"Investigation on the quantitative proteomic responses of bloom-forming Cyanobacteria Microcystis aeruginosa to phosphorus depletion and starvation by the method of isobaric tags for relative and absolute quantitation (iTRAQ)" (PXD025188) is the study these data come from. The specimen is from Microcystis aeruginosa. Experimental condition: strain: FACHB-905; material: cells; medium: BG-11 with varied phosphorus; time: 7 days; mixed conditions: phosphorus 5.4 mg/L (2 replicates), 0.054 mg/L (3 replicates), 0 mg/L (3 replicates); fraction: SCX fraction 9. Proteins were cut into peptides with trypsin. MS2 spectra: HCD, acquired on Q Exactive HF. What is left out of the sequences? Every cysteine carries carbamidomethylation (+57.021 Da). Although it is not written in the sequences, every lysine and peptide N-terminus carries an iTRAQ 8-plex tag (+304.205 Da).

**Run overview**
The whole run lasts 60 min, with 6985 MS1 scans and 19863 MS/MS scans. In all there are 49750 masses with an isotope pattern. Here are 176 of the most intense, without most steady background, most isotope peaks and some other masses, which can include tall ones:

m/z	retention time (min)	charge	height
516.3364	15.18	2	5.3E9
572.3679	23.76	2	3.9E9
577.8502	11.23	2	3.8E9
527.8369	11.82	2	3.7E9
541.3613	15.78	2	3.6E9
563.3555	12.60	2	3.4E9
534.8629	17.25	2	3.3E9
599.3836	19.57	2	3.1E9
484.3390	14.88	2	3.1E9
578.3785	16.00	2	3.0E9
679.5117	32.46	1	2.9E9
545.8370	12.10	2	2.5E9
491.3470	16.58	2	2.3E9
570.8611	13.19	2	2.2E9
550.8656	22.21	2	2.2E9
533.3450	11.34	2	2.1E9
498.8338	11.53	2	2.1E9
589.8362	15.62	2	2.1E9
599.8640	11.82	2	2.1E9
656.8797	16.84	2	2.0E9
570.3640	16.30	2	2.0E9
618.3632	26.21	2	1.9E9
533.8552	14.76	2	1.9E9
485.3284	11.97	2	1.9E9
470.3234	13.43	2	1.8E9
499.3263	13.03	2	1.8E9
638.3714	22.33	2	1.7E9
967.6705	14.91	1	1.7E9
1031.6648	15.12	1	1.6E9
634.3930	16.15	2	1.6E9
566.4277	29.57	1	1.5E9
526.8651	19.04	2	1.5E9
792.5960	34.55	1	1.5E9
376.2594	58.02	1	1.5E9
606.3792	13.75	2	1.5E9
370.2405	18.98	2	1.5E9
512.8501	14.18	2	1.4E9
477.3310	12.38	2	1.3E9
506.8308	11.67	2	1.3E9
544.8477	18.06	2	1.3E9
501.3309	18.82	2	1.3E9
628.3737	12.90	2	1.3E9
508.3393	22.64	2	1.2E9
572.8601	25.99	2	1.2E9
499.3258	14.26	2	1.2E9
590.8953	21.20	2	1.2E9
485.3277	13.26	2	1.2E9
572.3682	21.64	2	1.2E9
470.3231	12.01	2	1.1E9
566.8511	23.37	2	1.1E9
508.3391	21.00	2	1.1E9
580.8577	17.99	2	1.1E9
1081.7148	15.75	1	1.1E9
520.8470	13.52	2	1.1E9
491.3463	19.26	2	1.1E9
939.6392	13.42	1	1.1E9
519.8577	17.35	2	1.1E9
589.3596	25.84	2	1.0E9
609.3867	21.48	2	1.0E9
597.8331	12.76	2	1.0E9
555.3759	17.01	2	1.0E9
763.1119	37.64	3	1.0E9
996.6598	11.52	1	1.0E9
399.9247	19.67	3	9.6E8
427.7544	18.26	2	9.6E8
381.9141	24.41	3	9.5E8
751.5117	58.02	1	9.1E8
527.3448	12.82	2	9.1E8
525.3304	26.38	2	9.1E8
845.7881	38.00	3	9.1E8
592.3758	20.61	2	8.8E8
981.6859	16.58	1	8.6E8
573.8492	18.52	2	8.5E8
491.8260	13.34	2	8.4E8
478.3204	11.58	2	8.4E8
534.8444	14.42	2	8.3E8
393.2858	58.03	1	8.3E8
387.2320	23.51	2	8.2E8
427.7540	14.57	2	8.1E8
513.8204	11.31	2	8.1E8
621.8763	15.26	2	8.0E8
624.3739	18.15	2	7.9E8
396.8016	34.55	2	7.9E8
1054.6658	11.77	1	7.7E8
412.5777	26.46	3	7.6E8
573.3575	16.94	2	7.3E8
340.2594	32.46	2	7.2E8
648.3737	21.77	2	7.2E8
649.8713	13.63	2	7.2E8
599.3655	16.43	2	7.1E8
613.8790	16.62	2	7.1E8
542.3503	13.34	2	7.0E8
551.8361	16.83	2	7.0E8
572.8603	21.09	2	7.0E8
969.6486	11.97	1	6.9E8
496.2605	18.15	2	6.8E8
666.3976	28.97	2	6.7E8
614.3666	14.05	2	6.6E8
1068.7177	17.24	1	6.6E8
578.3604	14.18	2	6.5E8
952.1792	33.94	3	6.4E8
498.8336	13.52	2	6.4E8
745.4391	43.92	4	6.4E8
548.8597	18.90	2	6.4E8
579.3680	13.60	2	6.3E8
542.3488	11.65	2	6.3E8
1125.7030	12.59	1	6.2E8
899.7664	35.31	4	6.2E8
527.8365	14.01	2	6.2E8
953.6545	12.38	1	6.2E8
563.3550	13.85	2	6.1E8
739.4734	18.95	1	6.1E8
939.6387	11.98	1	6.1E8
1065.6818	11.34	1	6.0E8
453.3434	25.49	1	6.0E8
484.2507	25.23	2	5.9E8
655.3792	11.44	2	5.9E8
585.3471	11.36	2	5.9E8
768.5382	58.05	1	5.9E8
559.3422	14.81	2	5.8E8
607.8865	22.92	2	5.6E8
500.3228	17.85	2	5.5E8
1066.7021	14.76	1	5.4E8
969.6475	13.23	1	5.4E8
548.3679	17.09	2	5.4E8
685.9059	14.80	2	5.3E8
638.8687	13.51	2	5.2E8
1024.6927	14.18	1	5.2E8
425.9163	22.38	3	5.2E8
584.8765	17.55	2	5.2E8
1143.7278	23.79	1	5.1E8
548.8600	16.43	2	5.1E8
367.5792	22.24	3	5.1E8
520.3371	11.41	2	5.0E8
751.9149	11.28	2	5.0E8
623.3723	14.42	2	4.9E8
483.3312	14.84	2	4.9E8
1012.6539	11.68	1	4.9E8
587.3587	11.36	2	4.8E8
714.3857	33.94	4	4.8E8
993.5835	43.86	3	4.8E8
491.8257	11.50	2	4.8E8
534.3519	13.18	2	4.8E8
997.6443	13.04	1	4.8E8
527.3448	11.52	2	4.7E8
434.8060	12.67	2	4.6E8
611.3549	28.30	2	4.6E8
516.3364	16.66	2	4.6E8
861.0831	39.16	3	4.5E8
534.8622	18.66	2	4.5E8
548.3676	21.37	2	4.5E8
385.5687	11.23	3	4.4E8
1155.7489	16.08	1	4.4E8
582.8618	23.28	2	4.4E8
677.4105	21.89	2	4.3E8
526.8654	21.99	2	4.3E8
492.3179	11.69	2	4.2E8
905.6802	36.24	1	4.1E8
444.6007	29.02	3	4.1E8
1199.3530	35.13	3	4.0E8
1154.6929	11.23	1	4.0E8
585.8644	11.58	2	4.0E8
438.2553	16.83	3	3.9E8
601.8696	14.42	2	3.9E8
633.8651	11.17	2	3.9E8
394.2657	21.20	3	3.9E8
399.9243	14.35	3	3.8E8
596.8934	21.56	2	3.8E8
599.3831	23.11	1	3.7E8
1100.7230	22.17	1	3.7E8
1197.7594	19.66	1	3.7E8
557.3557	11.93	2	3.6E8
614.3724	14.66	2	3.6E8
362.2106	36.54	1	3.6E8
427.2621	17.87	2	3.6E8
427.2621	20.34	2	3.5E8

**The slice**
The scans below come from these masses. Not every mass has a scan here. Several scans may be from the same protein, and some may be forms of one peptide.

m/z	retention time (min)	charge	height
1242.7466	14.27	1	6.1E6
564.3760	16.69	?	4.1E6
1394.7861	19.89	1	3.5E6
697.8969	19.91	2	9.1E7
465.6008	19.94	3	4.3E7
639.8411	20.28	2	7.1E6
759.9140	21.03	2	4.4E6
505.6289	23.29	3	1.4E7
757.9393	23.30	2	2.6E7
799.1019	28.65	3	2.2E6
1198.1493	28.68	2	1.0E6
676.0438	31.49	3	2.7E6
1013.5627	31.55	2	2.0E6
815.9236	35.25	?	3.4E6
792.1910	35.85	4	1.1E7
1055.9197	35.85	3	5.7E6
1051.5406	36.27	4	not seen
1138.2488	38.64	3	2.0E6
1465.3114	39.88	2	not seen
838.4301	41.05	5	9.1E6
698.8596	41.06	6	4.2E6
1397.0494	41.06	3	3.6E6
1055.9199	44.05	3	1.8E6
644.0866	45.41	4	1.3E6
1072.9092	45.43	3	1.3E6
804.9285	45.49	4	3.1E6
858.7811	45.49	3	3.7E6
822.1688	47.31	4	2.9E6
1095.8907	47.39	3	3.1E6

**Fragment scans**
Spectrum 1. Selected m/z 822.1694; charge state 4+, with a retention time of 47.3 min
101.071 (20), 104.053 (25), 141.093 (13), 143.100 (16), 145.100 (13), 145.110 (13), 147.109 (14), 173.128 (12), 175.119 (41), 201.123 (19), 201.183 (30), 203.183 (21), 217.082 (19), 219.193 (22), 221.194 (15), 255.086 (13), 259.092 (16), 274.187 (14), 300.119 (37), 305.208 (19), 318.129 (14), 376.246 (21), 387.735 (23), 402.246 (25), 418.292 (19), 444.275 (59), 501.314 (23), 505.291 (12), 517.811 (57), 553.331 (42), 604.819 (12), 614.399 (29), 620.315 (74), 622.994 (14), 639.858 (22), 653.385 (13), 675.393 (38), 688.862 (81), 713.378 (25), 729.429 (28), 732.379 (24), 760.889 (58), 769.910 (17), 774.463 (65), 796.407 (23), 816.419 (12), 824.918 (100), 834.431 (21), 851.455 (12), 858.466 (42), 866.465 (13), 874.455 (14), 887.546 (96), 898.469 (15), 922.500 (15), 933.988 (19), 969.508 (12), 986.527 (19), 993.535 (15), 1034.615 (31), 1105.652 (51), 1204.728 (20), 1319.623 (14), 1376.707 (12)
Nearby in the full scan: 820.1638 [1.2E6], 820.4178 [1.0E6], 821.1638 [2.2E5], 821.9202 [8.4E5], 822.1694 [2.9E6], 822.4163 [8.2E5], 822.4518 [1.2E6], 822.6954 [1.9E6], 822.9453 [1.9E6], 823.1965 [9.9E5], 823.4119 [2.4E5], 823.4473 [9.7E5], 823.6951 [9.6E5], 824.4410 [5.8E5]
Candidate: AEDPEKM(ox)LEQAVSDMQEDLVQVR picked at isotope +1
Probability: 0.99
Close rivals: none in contention
Source protein: Plasma membrane protein (MAE_61940, B0JKG2)
Explained peaks: b3+ 620.32; y7+ 858.47; y1+ 175.12; y5+ 614.40; y6+ 729.43; imm(M) 104.05; y3+ 402.25; b7++ 713.38; y4+ 501.31; b6++ 639.86; b1+ 376.25; b9++ 834.43; imm(Q) 101.07; y8+ 986.53; b11++ 933.99; b10++ 898.47; y2+ 274.19; y11+ 1319.62; b2+ 505.29; y8-NH3+ 969.51

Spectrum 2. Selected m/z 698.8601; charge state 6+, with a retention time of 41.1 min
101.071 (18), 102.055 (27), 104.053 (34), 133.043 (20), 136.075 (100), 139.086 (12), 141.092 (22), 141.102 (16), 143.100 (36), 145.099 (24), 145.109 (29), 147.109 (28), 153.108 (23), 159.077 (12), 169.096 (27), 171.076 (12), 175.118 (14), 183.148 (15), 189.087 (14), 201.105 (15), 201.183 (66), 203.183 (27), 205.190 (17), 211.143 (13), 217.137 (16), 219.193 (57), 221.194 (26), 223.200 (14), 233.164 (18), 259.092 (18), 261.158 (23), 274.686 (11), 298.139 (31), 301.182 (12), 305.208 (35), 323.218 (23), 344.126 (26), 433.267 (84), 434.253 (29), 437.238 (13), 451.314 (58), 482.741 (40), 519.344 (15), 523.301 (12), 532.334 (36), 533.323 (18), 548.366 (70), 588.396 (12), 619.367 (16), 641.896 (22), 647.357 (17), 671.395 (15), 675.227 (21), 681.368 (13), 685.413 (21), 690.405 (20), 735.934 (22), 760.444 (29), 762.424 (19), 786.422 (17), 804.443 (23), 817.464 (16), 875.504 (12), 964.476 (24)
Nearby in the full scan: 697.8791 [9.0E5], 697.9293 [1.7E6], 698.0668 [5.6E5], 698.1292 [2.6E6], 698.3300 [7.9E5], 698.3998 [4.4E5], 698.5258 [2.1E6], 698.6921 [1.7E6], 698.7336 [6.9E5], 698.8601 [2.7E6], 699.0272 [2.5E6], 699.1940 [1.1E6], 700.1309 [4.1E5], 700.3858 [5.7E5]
Candidate: QVSANCPAEPMDSEDMLFILYTSGSTGKPK picked at isotope +2
Probability: 0.90
Close rivals: none in contention
Source protein: Acetyl-coenzyme A synthetase (acsA, B0JJ36)
Explained peaks: imm(Y) 136.08; b1+ 433.27; y2+ 548.37; y1+ 451.31; b2+ 532.33; tag ion 305.21; imm(M) 104.05; int. PAE 298.14; imm(E) 102.06; int. PMD 344.13; b6+ 964.48; b5+ 804.44; y7++ 641.90; y9++ 735.93; y8++ 685.41; int. PMDSED 675.23; imm(C(cam)) 133.04; b4+ 690.41; imm(Q) 101.07; y10++ 817.46; b3+ 619.37; y4++ 519.34; y2++ 274.69

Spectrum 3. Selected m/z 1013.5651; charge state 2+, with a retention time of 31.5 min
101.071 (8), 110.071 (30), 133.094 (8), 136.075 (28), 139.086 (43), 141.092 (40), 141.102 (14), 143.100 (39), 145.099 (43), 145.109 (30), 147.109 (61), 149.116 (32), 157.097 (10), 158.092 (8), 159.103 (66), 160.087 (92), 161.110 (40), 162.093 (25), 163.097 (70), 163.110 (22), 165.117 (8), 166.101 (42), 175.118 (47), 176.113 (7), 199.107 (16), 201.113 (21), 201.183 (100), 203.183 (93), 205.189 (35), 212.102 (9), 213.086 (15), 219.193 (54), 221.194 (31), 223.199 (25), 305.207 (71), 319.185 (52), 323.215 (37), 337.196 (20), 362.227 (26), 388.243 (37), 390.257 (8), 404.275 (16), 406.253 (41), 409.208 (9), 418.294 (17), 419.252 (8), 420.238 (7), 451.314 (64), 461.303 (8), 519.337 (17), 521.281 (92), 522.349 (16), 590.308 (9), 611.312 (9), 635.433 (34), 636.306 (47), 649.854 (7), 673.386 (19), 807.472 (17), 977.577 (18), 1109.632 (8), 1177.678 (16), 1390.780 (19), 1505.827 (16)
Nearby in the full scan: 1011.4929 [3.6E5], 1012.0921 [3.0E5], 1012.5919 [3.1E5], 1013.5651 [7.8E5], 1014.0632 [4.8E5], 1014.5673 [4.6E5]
Candidate: TN(deam)N(deam)NVSLGLGDLAK
Probability: 0.95
Close rivals: none in contention
Source protein: Photosystem II extrinsic protein V (psbV, B0JSW0)
Explained peaks: b2+ 521.28; tag ion 305.21; y1+ 451.31; b3+ 636.31; b1+ 406.25; y3+ 635.43; y7+ 977.58; y5+ 807.47; y2+ 522.35; y12+ 1505.83

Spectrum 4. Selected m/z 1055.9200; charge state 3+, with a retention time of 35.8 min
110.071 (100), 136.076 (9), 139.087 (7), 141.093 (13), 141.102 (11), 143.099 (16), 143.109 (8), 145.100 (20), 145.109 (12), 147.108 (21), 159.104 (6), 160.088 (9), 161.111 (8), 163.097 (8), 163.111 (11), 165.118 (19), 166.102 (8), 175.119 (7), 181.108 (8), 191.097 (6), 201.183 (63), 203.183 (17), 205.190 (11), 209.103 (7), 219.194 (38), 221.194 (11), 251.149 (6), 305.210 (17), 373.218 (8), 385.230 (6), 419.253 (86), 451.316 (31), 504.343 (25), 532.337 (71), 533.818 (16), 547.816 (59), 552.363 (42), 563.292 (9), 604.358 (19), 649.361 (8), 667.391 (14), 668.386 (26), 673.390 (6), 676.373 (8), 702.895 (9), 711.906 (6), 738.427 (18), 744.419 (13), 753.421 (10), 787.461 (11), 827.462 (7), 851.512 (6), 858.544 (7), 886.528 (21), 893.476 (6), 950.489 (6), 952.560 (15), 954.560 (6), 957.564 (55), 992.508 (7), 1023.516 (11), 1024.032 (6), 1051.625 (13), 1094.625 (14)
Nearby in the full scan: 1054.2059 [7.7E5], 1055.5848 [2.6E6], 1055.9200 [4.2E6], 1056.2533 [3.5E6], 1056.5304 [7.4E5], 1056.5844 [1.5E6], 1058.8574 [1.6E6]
Candidate: NIPTGVAHIQSTFN(deam)NTIVTIADTK picked at isotope +1
Probability: 0.75
Close rivals: NIPTGVAHIQSTFNN(deam)TIVTIADTK picked at isotope +1 (prob. 0.15)
Source protein: Small ribosomal subunit protein uS11 (rpsK, B0JY39)
Explained peaks for the first candidate: imm(H) 110.07; b1+ 419.25; b2+ 532.34; b8++ 547.82; b7+ 957.56; y2+ 552.36; y1+ 451.32; b10++ 668.39; a2+ 504.34; b6+ 886.53; b9++ 604.36; y4+ 738.43; tag ion 305.21; y6+ 952.56; y3+ 667.39; b8+ 1094.63; y7+ 1051.63; b5+ 787.46; b12-H2O++ 753.42; int. PTGVAH 563.29; b11-H2O++ 702.90; int. AH-CO 181.11; b16-NH3++ 992.51; int. AH 209.10; int. HI 251.15; b11++ 711.91; y5+ 851.51; b14++ 893.48; b15++ 950.49

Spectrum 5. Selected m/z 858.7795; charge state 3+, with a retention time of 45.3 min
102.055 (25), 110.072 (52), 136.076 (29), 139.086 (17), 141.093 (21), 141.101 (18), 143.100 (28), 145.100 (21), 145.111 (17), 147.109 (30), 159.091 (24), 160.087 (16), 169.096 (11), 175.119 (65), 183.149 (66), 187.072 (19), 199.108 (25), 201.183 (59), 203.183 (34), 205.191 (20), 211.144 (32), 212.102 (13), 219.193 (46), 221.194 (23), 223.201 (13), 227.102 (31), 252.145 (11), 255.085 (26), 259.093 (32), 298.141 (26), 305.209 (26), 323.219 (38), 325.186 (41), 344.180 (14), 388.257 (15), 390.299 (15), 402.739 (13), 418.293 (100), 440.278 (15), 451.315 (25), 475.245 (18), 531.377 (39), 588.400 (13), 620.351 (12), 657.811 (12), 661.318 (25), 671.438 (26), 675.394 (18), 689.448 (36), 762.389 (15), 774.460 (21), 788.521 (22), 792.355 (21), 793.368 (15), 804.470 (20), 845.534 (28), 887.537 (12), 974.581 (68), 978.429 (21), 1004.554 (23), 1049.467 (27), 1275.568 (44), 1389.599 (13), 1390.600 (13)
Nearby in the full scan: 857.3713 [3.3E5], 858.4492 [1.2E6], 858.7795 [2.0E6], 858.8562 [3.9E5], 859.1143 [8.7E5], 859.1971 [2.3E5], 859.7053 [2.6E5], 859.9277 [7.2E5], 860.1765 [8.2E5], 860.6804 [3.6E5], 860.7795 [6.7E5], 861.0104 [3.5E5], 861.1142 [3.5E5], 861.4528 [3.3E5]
Candidate: LLGTVGEPINPEAWMWYHR picked at isotope +1
Probability: 0.90
Close rivals: LLGTVGEPIN(deam)PEAWMWYHR (prob. 0.10)
The extra dalton could be deamidation or an isotope peak.
Source protein: Acetyl-coenzyme A synthetase (acsA, B0JJ36)
Explained peaks for the first candidate: b1+ 418.29; b7+ 974.58; y1+ 175.12; imm(H) 110.07; y9+ 1275.57; int. PIN 325.19; b2+ 531.38; b4+ 689.45; imm(Y) 136.08; b6+ 845.53; y7+ 1049.47; tag ion 305.21; int. PEA 298.14; b4-H2O+ 671.44; imm(E) 102.06; y4+ 661.32; imm(W) 159.09; b5+ 788.52; y6+ 978.43; y5+ 792.36; y3+ 475.25; a1+ 390.30; y10+ isotope 1390.60; y10+ 1389.60; b3+ 588.40

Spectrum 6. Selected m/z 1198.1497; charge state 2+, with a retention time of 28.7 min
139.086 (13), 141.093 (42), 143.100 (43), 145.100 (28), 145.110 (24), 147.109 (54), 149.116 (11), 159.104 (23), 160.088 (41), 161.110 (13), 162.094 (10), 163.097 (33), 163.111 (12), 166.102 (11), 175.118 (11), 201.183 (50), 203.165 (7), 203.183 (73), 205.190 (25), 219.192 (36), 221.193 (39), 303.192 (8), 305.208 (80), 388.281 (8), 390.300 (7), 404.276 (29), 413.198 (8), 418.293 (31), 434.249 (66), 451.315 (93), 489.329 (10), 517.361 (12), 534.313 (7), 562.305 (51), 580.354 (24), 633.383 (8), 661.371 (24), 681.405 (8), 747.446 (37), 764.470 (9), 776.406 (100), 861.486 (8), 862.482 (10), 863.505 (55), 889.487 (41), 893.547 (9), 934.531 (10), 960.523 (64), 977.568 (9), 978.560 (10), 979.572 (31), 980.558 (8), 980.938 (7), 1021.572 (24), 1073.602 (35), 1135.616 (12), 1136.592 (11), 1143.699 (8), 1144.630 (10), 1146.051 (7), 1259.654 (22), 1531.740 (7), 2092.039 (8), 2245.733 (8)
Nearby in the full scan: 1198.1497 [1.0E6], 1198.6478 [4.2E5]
Candidate: EQVDLALADNSAPSVEK picked at isotope +1
Probability: 0.98
Close rivals: none in contention
Source protein: Acetyl-coenzyme A synthetase (acsA, B0JJ36)
Explained peaks: b4+ 776.41; y1+ 451.32; tag ion 305.21; b1+ 434.25; b6+ 960.52; y5+ 863.51; b2+ 562.31; b5+ 889.49; b7+ 1073.60; b3+ 661.37; y2+ 580.35; y7+ 1021.57; b9+ 1259.65; y8+ 1135.62; b8+ 1144.63; y6+ 934.53; a5+ isotope 862.48; a3+ 633.38; int. PSVE 413.20; a5+ 861.49; a2+ 534.31

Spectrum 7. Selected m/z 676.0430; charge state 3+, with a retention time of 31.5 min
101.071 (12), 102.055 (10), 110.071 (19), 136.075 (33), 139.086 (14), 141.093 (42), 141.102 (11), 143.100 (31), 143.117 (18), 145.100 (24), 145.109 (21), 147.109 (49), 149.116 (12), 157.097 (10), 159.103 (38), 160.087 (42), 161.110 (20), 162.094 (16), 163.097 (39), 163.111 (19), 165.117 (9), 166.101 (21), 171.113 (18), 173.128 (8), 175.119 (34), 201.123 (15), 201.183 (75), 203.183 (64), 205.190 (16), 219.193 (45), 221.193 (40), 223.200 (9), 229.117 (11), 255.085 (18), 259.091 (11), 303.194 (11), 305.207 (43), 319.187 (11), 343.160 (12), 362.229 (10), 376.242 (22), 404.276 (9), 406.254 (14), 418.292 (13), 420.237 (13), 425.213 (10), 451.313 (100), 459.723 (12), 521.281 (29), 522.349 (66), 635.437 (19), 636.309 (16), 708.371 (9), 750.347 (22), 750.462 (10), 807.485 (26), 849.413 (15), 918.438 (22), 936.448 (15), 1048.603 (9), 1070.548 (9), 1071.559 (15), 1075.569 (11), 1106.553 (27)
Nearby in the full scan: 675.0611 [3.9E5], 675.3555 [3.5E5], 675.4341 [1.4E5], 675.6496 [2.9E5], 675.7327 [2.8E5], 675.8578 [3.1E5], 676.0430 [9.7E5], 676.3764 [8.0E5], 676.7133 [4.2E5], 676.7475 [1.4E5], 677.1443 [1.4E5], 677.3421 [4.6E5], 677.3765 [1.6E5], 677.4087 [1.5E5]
Same neutral mass as scan 3, at another charge and at about the same time. Shared peaks include that scan's b1+, b2+, b3+, y1+, y2+, y3+ and y5+.
Candidate: TN(deam)N(deam)NVSLGLGDLAK
Probability: 0.95
Close rivals: none in contention
Source protein: Photosystem II extrinsic protein V (psbV, B0JSW0)
Explained peaks: y1+ 451.31; y2+ 522.35; tag ion 305.21; b2+ 521.28; b8+ 1106.55; y5+ 807.49; b6-H2O+ 918.44; b4+ 750.35; y3+ 635.44; b3+ 636.31; b5+ 849.41; b6+ 936.45; b1+ 406.25; int. GLGD 343.16; y4+ 750.46

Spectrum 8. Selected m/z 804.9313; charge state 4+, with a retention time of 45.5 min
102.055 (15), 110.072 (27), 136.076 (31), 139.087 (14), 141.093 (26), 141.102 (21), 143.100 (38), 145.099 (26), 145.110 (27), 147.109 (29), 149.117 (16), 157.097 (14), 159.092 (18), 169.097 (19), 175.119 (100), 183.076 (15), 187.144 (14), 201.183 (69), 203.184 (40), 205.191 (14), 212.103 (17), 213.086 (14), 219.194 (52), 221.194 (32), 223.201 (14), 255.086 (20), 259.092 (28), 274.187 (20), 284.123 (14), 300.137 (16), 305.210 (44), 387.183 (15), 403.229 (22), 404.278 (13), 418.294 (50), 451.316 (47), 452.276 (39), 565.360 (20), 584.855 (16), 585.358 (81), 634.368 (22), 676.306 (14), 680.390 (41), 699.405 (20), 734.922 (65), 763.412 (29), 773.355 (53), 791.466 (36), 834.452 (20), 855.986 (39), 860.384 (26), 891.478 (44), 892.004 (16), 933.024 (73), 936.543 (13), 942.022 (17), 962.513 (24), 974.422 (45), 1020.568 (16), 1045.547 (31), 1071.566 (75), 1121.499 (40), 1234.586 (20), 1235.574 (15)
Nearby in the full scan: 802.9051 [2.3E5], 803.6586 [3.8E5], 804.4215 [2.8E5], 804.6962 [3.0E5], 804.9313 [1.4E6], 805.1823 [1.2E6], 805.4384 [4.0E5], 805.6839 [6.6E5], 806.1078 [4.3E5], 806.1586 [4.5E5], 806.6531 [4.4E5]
Candidate: FIN(deam)GKPMAIEATVIFNSPAEWDR picked at isotope +1
Probability: 0.90
Close rivals: none in contention
Source protein: Photosystem II reaction center Psb28 protein (psb28, B0JGJ5)
Explained peaks: y1+ 175.12; b5++ 585.36; b12-H2O++ 933.02; b8++ 734.92; y6+ 773.36; y8+ 974.42; tag ion 305.21; b3+ 680.39; y9+ 1121.50; b1+ 452.28; b10++ 855.99; b9++ 791.47; y7+ 860.38; b2+ 565.36; y10+ 1234.59; b7++ 699.41; imm(W) 159.09; b12++ 942.02; int. PMA 300.14; imm(E) 102.06; y6++ 387.18; y5+ 676.31

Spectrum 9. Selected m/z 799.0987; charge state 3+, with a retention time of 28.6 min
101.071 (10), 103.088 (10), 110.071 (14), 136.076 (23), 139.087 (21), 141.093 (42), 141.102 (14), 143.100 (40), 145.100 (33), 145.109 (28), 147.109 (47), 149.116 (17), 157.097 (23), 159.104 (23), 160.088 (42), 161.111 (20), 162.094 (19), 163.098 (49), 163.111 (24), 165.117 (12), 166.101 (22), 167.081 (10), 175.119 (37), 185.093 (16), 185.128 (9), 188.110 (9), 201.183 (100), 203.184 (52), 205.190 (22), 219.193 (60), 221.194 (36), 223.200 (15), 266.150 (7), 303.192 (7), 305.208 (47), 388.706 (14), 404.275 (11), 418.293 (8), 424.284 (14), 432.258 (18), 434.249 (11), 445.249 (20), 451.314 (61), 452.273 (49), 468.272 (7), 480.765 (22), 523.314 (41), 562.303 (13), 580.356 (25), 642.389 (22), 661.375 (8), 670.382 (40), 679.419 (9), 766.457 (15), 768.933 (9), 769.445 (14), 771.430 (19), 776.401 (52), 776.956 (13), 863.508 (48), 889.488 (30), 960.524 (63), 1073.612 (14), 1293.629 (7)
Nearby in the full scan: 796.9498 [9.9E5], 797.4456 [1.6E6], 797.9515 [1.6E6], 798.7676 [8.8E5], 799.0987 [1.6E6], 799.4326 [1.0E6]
Candidate: EQVDLALADN(deam)SAPSVEK
Probability: 0.55
Close rivals: EQVDLALADNSAPSVEK picked at isotope +1 (prob. 0.35)
The extra dalton could be deamidation or an isotope peak.
Source protein: Acetyl-coenzyme A synthetase (acsA, B0JJ36)
Explained peaks for the first candidate: b6+ 960.52; y1+ 451.31; b4+ 776.40; y5+ 863.51; tag ion 305.21; b5+ 889.49; y2+ 580.36; y5++ 432.26; y4+ 766.46; b7+ 1073.61; b2+ 562.30; b1+ 434.25; imm(Q) 101.07; y3+ 679.42; b3+ 661.38

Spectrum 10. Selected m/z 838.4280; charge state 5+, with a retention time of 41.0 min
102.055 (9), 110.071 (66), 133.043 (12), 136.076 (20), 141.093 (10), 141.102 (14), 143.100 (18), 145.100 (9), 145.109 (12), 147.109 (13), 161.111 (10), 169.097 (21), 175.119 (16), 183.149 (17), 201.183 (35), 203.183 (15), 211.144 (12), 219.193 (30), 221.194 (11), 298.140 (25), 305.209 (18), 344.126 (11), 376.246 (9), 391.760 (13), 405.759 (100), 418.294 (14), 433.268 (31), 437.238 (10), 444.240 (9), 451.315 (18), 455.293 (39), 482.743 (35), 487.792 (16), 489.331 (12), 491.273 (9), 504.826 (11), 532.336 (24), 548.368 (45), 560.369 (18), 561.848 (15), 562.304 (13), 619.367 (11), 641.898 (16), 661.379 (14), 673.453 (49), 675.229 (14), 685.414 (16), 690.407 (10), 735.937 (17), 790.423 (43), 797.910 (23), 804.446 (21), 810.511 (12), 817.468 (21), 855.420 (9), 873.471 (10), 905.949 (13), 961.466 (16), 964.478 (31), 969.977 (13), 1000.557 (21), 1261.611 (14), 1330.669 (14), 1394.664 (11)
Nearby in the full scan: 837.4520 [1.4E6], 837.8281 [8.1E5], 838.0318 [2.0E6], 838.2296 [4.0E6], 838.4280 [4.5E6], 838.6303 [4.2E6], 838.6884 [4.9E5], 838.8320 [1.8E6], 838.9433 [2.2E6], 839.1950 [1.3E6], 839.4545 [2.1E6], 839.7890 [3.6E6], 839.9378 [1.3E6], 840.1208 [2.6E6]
Candidate: QVSANCPAEPMDSEDMLFILYTSGSTGKPK picked at isotope +2
Probability: 0.90
Close rivals: none in contention
Source protein: Acetyl-coenzyme A synthetase (acsA, B0JJ36)
Explained peaks: y2+ 548.37; b1+ 433.27; b6+ 964.48; int. PAE 298.14; b2+ 532.34; y10++ 817.47; b5+ 804.45; imm(Y) 136.08; y1+ 451.32; tag ion 305.21; y9++ 735.94; y7++ 641.90; y8++ 685.41; b9+ 1261.61; int. PMDSED 675.23; imm(C(cam)) 133.04; int. PMD 344.13; b3+ 619.37; b4+ 690.41; imm(E) 102.06

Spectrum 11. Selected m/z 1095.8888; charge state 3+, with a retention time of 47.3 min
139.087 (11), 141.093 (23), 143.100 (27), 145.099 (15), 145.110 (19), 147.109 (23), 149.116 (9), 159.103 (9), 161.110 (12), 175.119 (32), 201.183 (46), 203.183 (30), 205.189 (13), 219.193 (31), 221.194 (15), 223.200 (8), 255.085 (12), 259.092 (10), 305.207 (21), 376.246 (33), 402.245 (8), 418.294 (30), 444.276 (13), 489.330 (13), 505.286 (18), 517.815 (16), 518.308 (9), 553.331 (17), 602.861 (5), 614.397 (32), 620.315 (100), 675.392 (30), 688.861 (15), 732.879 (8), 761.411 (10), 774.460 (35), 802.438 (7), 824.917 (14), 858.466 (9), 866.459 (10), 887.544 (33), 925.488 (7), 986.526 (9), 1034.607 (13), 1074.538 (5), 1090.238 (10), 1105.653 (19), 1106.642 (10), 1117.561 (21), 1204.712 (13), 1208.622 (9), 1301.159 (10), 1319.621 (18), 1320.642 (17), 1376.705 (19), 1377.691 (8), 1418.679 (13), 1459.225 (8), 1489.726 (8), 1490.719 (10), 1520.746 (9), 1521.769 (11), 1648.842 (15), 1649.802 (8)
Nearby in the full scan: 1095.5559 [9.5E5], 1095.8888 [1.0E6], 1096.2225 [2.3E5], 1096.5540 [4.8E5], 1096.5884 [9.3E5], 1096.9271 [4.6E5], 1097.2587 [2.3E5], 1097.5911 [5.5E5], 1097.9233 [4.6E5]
Candidate: AEDPEKM(ox)LEQAVSDMQEDLVQVR picked at isotope +1
Probability: 0.95
Close rivals: none in contention
Source protein: Plasma membrane protein (MAE_61940, B0JKG2)
Explained peaks: b3+ 620.32; b1+ 376.25; y1+ 175.12; y5+ 614.40; y9+ 1117.56; y11+ 1319.62; b2+ 505.29; y12+ 1418.68; y13+ isotope 1490.72; b8-NH3++ 761.41; y7+ 858.47; y8+ 986.53; y3+ 402.25; y13+ 1489.73

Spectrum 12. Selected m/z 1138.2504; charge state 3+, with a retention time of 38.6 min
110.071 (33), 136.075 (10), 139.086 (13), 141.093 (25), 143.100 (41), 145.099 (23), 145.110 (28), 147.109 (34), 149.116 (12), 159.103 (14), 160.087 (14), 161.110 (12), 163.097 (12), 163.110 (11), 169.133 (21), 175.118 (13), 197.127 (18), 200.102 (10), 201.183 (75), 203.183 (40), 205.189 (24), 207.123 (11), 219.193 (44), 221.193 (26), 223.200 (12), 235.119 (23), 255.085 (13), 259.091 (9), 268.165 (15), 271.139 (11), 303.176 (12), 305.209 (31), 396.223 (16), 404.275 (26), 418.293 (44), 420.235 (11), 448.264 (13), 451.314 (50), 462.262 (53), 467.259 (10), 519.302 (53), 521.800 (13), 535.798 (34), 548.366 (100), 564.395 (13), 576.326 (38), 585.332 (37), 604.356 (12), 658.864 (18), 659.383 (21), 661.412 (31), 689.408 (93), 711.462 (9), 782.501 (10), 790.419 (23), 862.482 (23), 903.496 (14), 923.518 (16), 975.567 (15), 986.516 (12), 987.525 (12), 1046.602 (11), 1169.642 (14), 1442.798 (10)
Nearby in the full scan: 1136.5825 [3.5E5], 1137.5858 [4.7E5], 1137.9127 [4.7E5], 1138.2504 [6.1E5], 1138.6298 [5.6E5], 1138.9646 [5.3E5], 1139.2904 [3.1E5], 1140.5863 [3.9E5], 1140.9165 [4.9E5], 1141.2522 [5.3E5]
Candidate: LGEGEITISVEEN(deam)ENDEEHSLAFLK picked at isotope +1
Probability: 0.50
Close rivals: LGEGEITISVEENEN(deam)DEEHSLAFLK picked at isotope +1 (prob. 0.35)
Source protein: Beta sliding clamp (dnaN, B0JPW5)
Explained peaks for the first candidate: y1+ 451.31; b1+ 418.29; imm(H) 110.07; tag ion 305.21; b5+ 790.42; b6+ 903.50; y2+ 564.40; b3+ 604.36; y4+ 782.50; y3+ 711.46

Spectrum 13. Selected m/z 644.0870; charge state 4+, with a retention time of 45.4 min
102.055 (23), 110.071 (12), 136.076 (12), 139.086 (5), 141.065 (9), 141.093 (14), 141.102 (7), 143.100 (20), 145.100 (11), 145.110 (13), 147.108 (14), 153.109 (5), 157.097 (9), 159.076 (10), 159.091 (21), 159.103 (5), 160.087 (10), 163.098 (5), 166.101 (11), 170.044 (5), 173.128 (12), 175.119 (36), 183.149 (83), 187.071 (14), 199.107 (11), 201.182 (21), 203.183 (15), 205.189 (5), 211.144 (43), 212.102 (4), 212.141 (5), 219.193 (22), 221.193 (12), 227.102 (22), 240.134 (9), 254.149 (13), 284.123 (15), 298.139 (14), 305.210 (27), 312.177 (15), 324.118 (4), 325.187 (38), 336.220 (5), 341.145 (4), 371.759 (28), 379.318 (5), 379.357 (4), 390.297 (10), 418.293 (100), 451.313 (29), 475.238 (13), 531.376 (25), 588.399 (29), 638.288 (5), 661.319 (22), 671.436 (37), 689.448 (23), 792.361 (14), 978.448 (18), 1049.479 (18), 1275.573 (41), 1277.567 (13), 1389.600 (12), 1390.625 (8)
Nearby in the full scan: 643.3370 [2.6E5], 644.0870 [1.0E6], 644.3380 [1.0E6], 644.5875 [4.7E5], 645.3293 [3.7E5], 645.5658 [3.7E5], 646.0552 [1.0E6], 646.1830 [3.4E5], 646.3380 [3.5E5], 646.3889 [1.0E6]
Candidate: LLGTVGEPINPEAWMWYHR
Probability: 0.99
Close rivals: none in contention
Source protein: Acetyl-coenzyme A synthetase (acsA, B0JJ36)
Explained peaks: b1+ 418.29; int. PI-CO 183.15; int. PI 211.14; y9+ 1275.57; int. PIN 325.19; b4-H2O+ 671.44; y1+ 175.12; b3+ 588.40; tag ion 305.21; b2+ 531.38; b4+ 689.45; imm(E) 102.06; int. EP 227.10; y4+ 661.32; imm(W) 159.09; y6+ 978.45; y7+ 1049.48; int. GEP 284.12; y2+ 312.18; y5+ 792.36; int. PEA 298.14; int. GE 187.07; y3+ 475.24; imm(Y) 136.08; imm(H) 110.07; y10+ 1389.60; int. EP-CO 199.11; int. GT 159.08; a1+ 390.30; int. GT-H2O 141.07; int. VG 157.10; y9++ 638.29; int. NPE 341.15; int. NP 212.10

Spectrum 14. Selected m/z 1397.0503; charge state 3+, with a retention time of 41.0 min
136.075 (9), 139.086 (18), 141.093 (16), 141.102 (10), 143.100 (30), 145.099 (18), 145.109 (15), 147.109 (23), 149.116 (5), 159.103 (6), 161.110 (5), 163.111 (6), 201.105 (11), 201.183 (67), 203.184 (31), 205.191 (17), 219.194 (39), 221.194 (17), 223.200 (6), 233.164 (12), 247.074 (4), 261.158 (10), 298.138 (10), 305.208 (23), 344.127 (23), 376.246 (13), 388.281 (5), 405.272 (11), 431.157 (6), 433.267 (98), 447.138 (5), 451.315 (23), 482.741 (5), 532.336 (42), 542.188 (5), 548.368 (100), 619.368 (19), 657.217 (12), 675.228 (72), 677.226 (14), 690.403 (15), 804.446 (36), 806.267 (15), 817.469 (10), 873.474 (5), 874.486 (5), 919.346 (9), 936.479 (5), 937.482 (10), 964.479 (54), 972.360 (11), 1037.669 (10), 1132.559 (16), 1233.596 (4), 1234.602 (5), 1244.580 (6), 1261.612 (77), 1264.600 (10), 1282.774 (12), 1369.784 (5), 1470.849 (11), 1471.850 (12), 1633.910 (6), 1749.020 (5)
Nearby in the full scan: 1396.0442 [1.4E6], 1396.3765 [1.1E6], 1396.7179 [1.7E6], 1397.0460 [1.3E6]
Candidate: QVSANCPAEPMDSEDMLFILYTSGSTGKPK picked at isotope +3
Probability: 0.90
Close rivals: none in contention
Source protein: Acetyl-coenzyme A synthetase (acsA, B0JJ36)
Explained peaks: y2+ 548.37; b1+ 433.27; b9+ 1261.61; int. PMDSED 675.23; b6+ 964.48; b2+ 532.34; b5+ 804.45; tag ion 305.21; int. PMD 344.13; y1+ 451.32; b3+ 619.37; b8+ 1132.56; b4+ 690.40; int. LF-CO 233.16; y9+ isotope 1471.85; y7+ 1282.77; a1+ 405.27; y9+ 1470.85; int. PAE 298.14; a6+ isotope 937.48; y4+ 1037.67; int. LF 261.16; y10++ 817.47; imm(Y) 136.08; int. PMDS 431.16; y10+ 1633.91; b9-NH3+ 1244.58; a6+ 936.48; int. MD 247.07

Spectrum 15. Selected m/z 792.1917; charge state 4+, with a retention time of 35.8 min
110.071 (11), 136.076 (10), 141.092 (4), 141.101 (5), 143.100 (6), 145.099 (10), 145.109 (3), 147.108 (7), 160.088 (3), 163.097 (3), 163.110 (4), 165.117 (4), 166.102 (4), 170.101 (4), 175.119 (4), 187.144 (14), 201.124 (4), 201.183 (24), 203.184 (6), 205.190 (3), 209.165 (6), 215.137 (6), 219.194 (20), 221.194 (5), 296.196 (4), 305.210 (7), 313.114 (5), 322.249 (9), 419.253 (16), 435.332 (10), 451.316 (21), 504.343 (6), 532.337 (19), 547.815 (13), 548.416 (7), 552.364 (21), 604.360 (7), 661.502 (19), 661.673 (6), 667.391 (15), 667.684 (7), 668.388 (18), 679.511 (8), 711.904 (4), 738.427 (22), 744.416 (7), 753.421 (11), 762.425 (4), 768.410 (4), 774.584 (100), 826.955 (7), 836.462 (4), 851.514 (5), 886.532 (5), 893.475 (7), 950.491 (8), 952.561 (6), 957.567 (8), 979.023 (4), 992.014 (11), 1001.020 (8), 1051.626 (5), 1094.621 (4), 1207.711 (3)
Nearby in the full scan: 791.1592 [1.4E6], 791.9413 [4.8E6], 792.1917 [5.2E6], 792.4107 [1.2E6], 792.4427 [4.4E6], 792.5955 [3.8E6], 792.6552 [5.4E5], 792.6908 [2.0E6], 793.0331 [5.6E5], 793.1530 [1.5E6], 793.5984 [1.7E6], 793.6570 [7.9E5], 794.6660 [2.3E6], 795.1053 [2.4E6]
Candidate: NIPTGVAHIQSTFN(deam)NTIVTIADTK picked at isotope +1
Probability: 0.75
Close rivals: NIPTGVAHIQSTFNN(deam)TIVTIADTK picked at isotope +1 (prob. 0.10)
Source protein: Small ribosomal subunit protein uS11 (rpsK, B0JY39)
Explained peaks for the first candidate: y4+ 738.43; y2+ 552.36; y1+ 451.32; b2+ 532.34; b10++ 668.39; b1+ 419.25; y3+ 667.39; int. TI-CO 187.14; b8++ 547.82; b16-H2O++ 992.01; b12-H2O++ 753.42; imm(H) 110.07; b15++ 950.49; b7+ 957.57; b16++ 1001.02; tag ion 305.21; b9++ 604.36; b13-H2O++ 826.96; b14++ 893.48; int. TI 215.14; a2+ 504.34; y6+ 952.56; y5+ 851.51; b6+ 886.53; y7+ 1051.63; b8+ 1094.62; b11++ 711.90; int. VT 201.12; b12++ 762.43; b9+ 1207.71

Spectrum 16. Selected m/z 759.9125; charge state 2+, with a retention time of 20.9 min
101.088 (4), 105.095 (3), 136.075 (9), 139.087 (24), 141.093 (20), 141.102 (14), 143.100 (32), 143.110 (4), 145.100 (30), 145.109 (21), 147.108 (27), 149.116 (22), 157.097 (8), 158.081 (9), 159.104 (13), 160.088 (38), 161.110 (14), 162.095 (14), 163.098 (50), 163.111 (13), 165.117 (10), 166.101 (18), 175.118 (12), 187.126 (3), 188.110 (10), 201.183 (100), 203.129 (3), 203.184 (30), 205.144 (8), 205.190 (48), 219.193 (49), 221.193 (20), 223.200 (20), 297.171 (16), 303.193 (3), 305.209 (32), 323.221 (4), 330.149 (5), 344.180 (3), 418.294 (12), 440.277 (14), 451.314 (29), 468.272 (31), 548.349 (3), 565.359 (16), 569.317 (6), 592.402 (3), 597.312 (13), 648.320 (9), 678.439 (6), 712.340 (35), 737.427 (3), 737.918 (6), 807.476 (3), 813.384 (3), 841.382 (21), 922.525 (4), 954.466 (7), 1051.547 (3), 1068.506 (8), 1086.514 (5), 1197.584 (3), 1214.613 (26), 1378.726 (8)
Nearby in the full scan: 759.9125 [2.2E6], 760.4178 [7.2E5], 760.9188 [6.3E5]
Candidate: YEDEINK
Probability: 0.99
Close rivals: none in contention
Source protein: Keratin, type II cytoskeletal 5 (KRT5, P13647, Homo sapiens) (or a close relative), a common contaminant
Explained peaks: b3+ 712.34; tag ion 305.21; b1+ 468.27; y1+ 451.31; b4+ 841.38; y2+ 565.36; a1+ 440.28; b2+ 597.31; imm(Y) 136.08; b6+ 1068.51; b5+ 954.47; y3+ 678.44; a2+ 569.32; y4+ 807.48; y6+ 1051.55; a4+ 813.38

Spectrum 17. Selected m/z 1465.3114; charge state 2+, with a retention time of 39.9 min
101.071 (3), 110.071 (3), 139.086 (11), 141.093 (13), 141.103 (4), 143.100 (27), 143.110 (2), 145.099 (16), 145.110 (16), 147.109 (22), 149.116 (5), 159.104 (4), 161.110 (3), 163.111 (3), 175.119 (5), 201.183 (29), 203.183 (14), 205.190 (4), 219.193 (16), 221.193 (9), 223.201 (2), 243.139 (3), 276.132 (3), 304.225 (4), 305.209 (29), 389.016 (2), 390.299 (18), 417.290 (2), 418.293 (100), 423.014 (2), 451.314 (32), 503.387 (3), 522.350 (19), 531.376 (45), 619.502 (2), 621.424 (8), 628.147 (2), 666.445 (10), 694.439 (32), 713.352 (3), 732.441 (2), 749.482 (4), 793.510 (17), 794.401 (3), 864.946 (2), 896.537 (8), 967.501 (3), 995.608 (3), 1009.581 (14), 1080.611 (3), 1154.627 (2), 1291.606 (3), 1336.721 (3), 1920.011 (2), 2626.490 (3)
Candidate: IIYVTDAGQANHFAQVFQVAK picked at isotope +1
Probability: 0.99
Close rivals: none in contention
Source protein: Arginine--tRNA ligase (argS, B0JLI8)
Explained peaks: b1+ 418.29; b2+ 531.38; y1+ 451.31; b3+ 694.44; tag ion 305.21; y2+ 522.35; a1+ 390.30; b4+ 793.51; b6+ 1009.58; a3+ 666.45; y3+ 621.42; y5+ 896.54; y4+ 749.48; imm(H) 110.07; y6+ 995.61; b10+ 1336.72; b15++ 967.50; a2+ 503.39; int. FQ 276.13; b7+ 1080.61; imm(Q) 101.07; y4-NH3+ 732.44; y15+ 1920.01

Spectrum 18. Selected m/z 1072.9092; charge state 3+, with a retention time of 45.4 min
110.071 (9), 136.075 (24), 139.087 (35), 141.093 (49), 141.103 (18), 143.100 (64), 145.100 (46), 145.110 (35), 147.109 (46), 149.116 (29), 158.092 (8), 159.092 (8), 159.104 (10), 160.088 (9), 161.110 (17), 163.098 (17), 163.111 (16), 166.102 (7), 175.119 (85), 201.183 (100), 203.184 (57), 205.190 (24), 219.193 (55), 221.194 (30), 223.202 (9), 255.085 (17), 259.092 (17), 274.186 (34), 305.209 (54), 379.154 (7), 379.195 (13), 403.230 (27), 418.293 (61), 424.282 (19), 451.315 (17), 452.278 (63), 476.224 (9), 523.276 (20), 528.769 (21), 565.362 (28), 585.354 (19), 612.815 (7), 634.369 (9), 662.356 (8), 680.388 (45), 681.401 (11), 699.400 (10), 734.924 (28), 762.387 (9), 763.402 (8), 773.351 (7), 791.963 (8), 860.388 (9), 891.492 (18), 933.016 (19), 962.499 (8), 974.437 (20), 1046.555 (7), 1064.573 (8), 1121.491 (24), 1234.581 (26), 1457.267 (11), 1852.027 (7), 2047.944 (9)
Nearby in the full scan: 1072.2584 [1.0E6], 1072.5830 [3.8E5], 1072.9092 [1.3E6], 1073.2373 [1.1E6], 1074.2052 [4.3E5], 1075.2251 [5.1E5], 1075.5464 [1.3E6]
Candidate: FIN(deam)GKPMAIEATVIFNSPAEWDR picked at isotope +1
Probability: 0.90
Close rivals: none in contention
Source protein: Photosystem II reaction center Psb28 protein (psb28, B0JGJ5)
Explained peaks: y1+ 175.12; b1+ 452.28; tag ion 305.21; b3+ 680.39; b2+ 565.36; b8++ 734.92; y10+ 1234.58; y9+ 1121.49; y8+ 974.44; a1+ 424.28; b12-H2O++ 933.02; b5++ 585.35; b11++ 891.49; b7++ 699.40; y7+ 860.39; y3+ 476.22; y1-NH3+ 158.09; imm(W) 159.09; y6+ 773.35

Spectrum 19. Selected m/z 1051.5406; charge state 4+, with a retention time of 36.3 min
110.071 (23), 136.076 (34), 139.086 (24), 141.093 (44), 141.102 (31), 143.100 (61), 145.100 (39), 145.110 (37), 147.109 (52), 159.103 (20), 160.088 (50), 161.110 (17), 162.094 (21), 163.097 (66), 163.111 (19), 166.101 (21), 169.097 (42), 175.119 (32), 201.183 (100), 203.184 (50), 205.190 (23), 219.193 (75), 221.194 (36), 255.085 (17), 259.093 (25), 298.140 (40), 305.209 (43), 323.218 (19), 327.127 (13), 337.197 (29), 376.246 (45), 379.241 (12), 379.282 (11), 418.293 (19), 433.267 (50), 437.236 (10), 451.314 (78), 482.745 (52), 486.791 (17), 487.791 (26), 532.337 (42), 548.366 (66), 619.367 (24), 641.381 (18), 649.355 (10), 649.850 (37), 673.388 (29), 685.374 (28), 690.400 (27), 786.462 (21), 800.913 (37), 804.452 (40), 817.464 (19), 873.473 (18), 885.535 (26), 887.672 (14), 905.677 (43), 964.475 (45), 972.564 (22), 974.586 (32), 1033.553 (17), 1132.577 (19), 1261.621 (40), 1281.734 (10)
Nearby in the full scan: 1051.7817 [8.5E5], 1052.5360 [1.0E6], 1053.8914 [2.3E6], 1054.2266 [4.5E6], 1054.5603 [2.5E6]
Candidate: QVSANCPAEPMDSEDM(ox)LFILYTSGSTGKPK picked at isotope +1
Probability: 0.45
Close rivals: QVSANCPAEPM(ox)DSEDMLFILYTSGSTGKPK picked at isotope +1 (prob. 0.45)
Too few site-determining ions to place the modification firmly.
Source protein: Acetyl-coenzyme A synthetase (acsA, B0JJ36)
Explained peaks for the first candidate: y1+ 451.31; y2+ 548.37; b1+ 433.27; b6+ 964.48; tag ion 305.21; b2+ 532.34; b5+ 804.45; b9+ 1261.62; int. PAE 298.14; imm(Y) 136.08; b4+ 690.40; b3+ 619.37; b8+ 1132.58; y10++ 817.46

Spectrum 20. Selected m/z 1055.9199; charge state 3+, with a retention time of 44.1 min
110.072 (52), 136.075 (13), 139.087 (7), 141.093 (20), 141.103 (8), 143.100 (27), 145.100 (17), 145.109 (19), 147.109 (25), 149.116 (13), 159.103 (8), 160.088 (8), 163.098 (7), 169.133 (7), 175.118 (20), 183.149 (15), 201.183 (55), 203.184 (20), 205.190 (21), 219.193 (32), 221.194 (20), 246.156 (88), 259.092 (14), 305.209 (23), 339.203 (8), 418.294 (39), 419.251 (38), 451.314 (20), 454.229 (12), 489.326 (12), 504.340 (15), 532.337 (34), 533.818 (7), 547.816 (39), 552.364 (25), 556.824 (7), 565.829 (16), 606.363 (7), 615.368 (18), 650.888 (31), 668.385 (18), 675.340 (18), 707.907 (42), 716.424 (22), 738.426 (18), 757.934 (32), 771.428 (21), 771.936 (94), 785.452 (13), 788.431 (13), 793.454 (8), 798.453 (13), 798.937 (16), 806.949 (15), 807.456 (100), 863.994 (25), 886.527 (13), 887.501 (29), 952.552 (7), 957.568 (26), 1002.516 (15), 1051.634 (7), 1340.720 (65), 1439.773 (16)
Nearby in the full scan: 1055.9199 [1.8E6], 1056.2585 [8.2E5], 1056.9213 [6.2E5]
Candidate: NIPTGVAHIQSTFNN(deam)TIVTIADTK picked at isotope +1
Probability: 0.45
Close rivals: NIPTGVAHIQSTFN(deam)NTIVTIADTK picked at isotope +1 (prob. 0.40)
Source protein: Small ribosomal subunit protein uS11 (rpsK, B0JY39)
Explained peaks for the first candidate: imm(H) 110.07; b8++ 547.82; b1+ 419.25; b2+ 532.34; b7+ 957.57; y2+ 552.36; tag ion 305.21; y1+ 451.31; b10++ 668.39; y4+ 738.43; a2+ 504.34; b6+ 886.53; y7+ 1051.63; y6+ 952.55

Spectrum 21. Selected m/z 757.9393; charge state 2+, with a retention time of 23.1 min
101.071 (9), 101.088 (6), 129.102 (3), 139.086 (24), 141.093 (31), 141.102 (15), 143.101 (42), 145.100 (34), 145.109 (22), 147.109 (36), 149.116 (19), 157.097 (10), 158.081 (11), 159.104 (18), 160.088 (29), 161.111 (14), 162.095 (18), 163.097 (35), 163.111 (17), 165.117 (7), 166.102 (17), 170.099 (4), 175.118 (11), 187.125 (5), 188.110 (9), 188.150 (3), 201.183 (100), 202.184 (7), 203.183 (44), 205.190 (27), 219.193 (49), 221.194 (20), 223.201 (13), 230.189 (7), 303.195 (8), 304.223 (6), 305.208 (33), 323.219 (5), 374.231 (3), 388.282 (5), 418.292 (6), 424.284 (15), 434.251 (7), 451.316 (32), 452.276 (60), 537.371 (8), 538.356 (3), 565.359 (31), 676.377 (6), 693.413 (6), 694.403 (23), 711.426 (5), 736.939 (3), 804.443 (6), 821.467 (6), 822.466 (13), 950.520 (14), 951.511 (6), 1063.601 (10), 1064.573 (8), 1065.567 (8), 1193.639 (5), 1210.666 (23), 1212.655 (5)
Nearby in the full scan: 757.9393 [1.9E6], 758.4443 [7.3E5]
Candidate: FLEQQNK
Probability: 0.98
Close rivals: none in contention
Source protein: Keratin, type II cytoskeletal 5 (KRT5, P13647, Homo sapiens) (or a close relative), a common contaminant
Explained peaks: b1+ 452.28; y1+ 451.32; b2+ 565.36; b3+ 694.40; a1+ 424.28; b5+ 950.52; b4+ 822.47; y6+ 1063.60; imm(Q) 101.07; b6+ isotope 1065.57; b6+ 1064.57; a2+ 537.37; y3-NH3+ 676.38; y4+ 821.47; y3+ 693.41; b4-H2O+ 804.44

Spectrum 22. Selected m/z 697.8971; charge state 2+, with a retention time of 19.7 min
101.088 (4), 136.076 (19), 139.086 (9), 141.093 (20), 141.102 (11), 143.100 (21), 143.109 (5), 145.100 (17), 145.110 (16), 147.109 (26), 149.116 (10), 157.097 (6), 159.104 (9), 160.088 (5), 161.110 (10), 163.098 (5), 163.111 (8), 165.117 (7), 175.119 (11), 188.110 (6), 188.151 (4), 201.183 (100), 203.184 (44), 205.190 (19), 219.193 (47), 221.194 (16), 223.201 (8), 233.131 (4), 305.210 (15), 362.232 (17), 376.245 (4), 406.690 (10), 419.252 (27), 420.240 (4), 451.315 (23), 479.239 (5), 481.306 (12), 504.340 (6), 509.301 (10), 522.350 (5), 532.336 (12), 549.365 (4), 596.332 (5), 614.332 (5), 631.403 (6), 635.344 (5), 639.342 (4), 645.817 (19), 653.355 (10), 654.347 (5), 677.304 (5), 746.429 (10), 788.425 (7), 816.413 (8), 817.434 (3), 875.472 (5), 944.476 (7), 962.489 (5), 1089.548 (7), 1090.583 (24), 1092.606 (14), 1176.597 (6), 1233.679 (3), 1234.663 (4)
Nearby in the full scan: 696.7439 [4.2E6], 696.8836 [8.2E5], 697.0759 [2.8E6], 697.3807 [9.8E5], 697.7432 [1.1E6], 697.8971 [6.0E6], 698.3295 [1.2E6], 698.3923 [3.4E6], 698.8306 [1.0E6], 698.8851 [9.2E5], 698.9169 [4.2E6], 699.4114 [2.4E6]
Candidate: GFSGYQK
Probability: 0.90
Close rivals: none in contention
Source protein: Large ribosomal subunit protein uL3 (rplC, B0JI03)
Explained peaks: y1+ 451.32; imm(Y) 136.08; b1+ 362.23; tag ion 305.21; a2+ 481.31; b2+ 509.30; b4+ 653.36; b5+ 816.41; b6+ 944.48; a5+ 788.43; b4-H2O+ 635.34; b3+ 596.33

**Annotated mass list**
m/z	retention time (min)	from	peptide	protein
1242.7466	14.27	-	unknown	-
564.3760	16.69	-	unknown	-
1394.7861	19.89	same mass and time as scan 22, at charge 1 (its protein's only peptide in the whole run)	GFSGYQK	rplC (rests on one peptide)
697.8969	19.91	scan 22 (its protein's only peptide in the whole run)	GFSGYQK	rplC (rests on one peptide)
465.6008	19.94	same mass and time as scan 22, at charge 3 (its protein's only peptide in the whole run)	GFSGYQK	rplC (rests on one peptide)
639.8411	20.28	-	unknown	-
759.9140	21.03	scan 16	YEDEINK	KRT5 of Homo sapiens (or a close relative), a contaminant
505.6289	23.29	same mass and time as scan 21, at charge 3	FLEQQNK	KRT5 of Homo sapiens (or a close relative), a contaminant
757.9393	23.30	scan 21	FLEQQNK	KRT5 of Homo sapiens (or a close relative), a contaminant
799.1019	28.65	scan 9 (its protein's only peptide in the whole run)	EQVDLALADN(deam)SAPSVEK (uncertain)	acsA (rests on one peptide)
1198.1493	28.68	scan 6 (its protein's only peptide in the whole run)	EQVDLALADNSAPSVEK picked at isotope +1	acsA (rests on one peptide)
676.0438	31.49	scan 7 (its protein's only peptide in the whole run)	TN(deam)N(deam)NVSLGLGDLAK	psbV (rests on one peptide)
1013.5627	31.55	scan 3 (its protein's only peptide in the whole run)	TN(deam)N(deam)NVSLGLGDLAK	psbV (rests on one peptide)
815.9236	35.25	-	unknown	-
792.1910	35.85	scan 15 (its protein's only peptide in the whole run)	NIPTGVAHIQSTFN(deam)NTIVTIADTK picked at isotope +1 (uncertain)	rpsK (rests on one peptide)
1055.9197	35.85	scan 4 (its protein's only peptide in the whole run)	NIPTGVAHIQSTFN(deam)NTIVTIADTK picked at isotope +1 (uncertain)	rpsK (rests on one peptide)
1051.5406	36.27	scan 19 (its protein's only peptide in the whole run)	QVSANCPAEPMDSEDM(ox)LFILYTSGSTGKPK picked at isotope +1 (site uncertain)	acsA (rests on one peptide)
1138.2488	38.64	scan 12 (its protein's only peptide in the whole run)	LGEGEITISVEEN(deam)ENDEEHSLAFLK picked at isotope +1 (uncertain)	dnaN (rests on one peptide)
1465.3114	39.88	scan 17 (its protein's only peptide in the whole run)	IIYVTDAGQANHFAQVFQVAK picked at isotope +1	argS (rests on one peptide)
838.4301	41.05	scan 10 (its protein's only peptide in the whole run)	QVSANCPAEPMDSEDMLFILYTSGSTGKPK picked at isotope +2	acsA (rests on one peptide)
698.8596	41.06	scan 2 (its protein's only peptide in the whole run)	QVSANCPAEPMDSEDMLFILYTSGSTGKPK picked at isotope +2	acsA (rests on one peptide)
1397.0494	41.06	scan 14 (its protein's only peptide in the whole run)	QVSANCPAEPMDSEDMLFILYTSGSTGKPK picked at isotope +3	acsA (rests on one peptide)
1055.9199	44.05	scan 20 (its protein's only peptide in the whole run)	NIPTGVAHIQSTFNN(deam)TIVTIADTK picked at isotope +1 (uncertain)	rpsK (rests on one peptide)
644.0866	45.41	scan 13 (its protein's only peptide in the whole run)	LLGTVGEPINPEAWMWYHR	acsA (rests on one peptide)
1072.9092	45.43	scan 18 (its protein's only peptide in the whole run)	FIN(deam)GKPMAIEATVIFNSPAEWDR picked at isotope +1	psb28 (rests on one peptide)
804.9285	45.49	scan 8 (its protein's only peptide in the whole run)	FIN(deam)GKPMAIEATVIFNSPAEWDR picked at isotope +1	psb28 (rests on one peptide)
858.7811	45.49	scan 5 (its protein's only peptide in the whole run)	LLGTVGEPINPEAWMWYHR picked at isotope +1	acsA (rests on one peptide)
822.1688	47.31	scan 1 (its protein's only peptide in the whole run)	AEDPEKM(ox)LEQAVSDMQEDLVQVR picked at isotope +1	Plasma membrane protein (B0JKG2) (rests on one peptide)
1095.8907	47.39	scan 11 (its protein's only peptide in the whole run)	AEDPEKM(ox)LEQAVSDMQEDLVQVR picked at isotope +1	Plasma membrane protein (B0JKG2) (rests on one peptide)

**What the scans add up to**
- Scans 2, 5, 6, 9, 10, 13, 14 and 19: 3 peptides of Acetyl-coenzyme A synthetase (acsA, B0JJ36). These scans cover residues 207-223, 250-279 and 389-407 of its 656 residues.
- Scans 16 and 21: 2 peptides of Keratin, type II cytoskeletal 5 (KRT5, P13647, Homo sapiens), a common contaminant. These scans cover residues 188-194 and 258-264 of its 590 residues.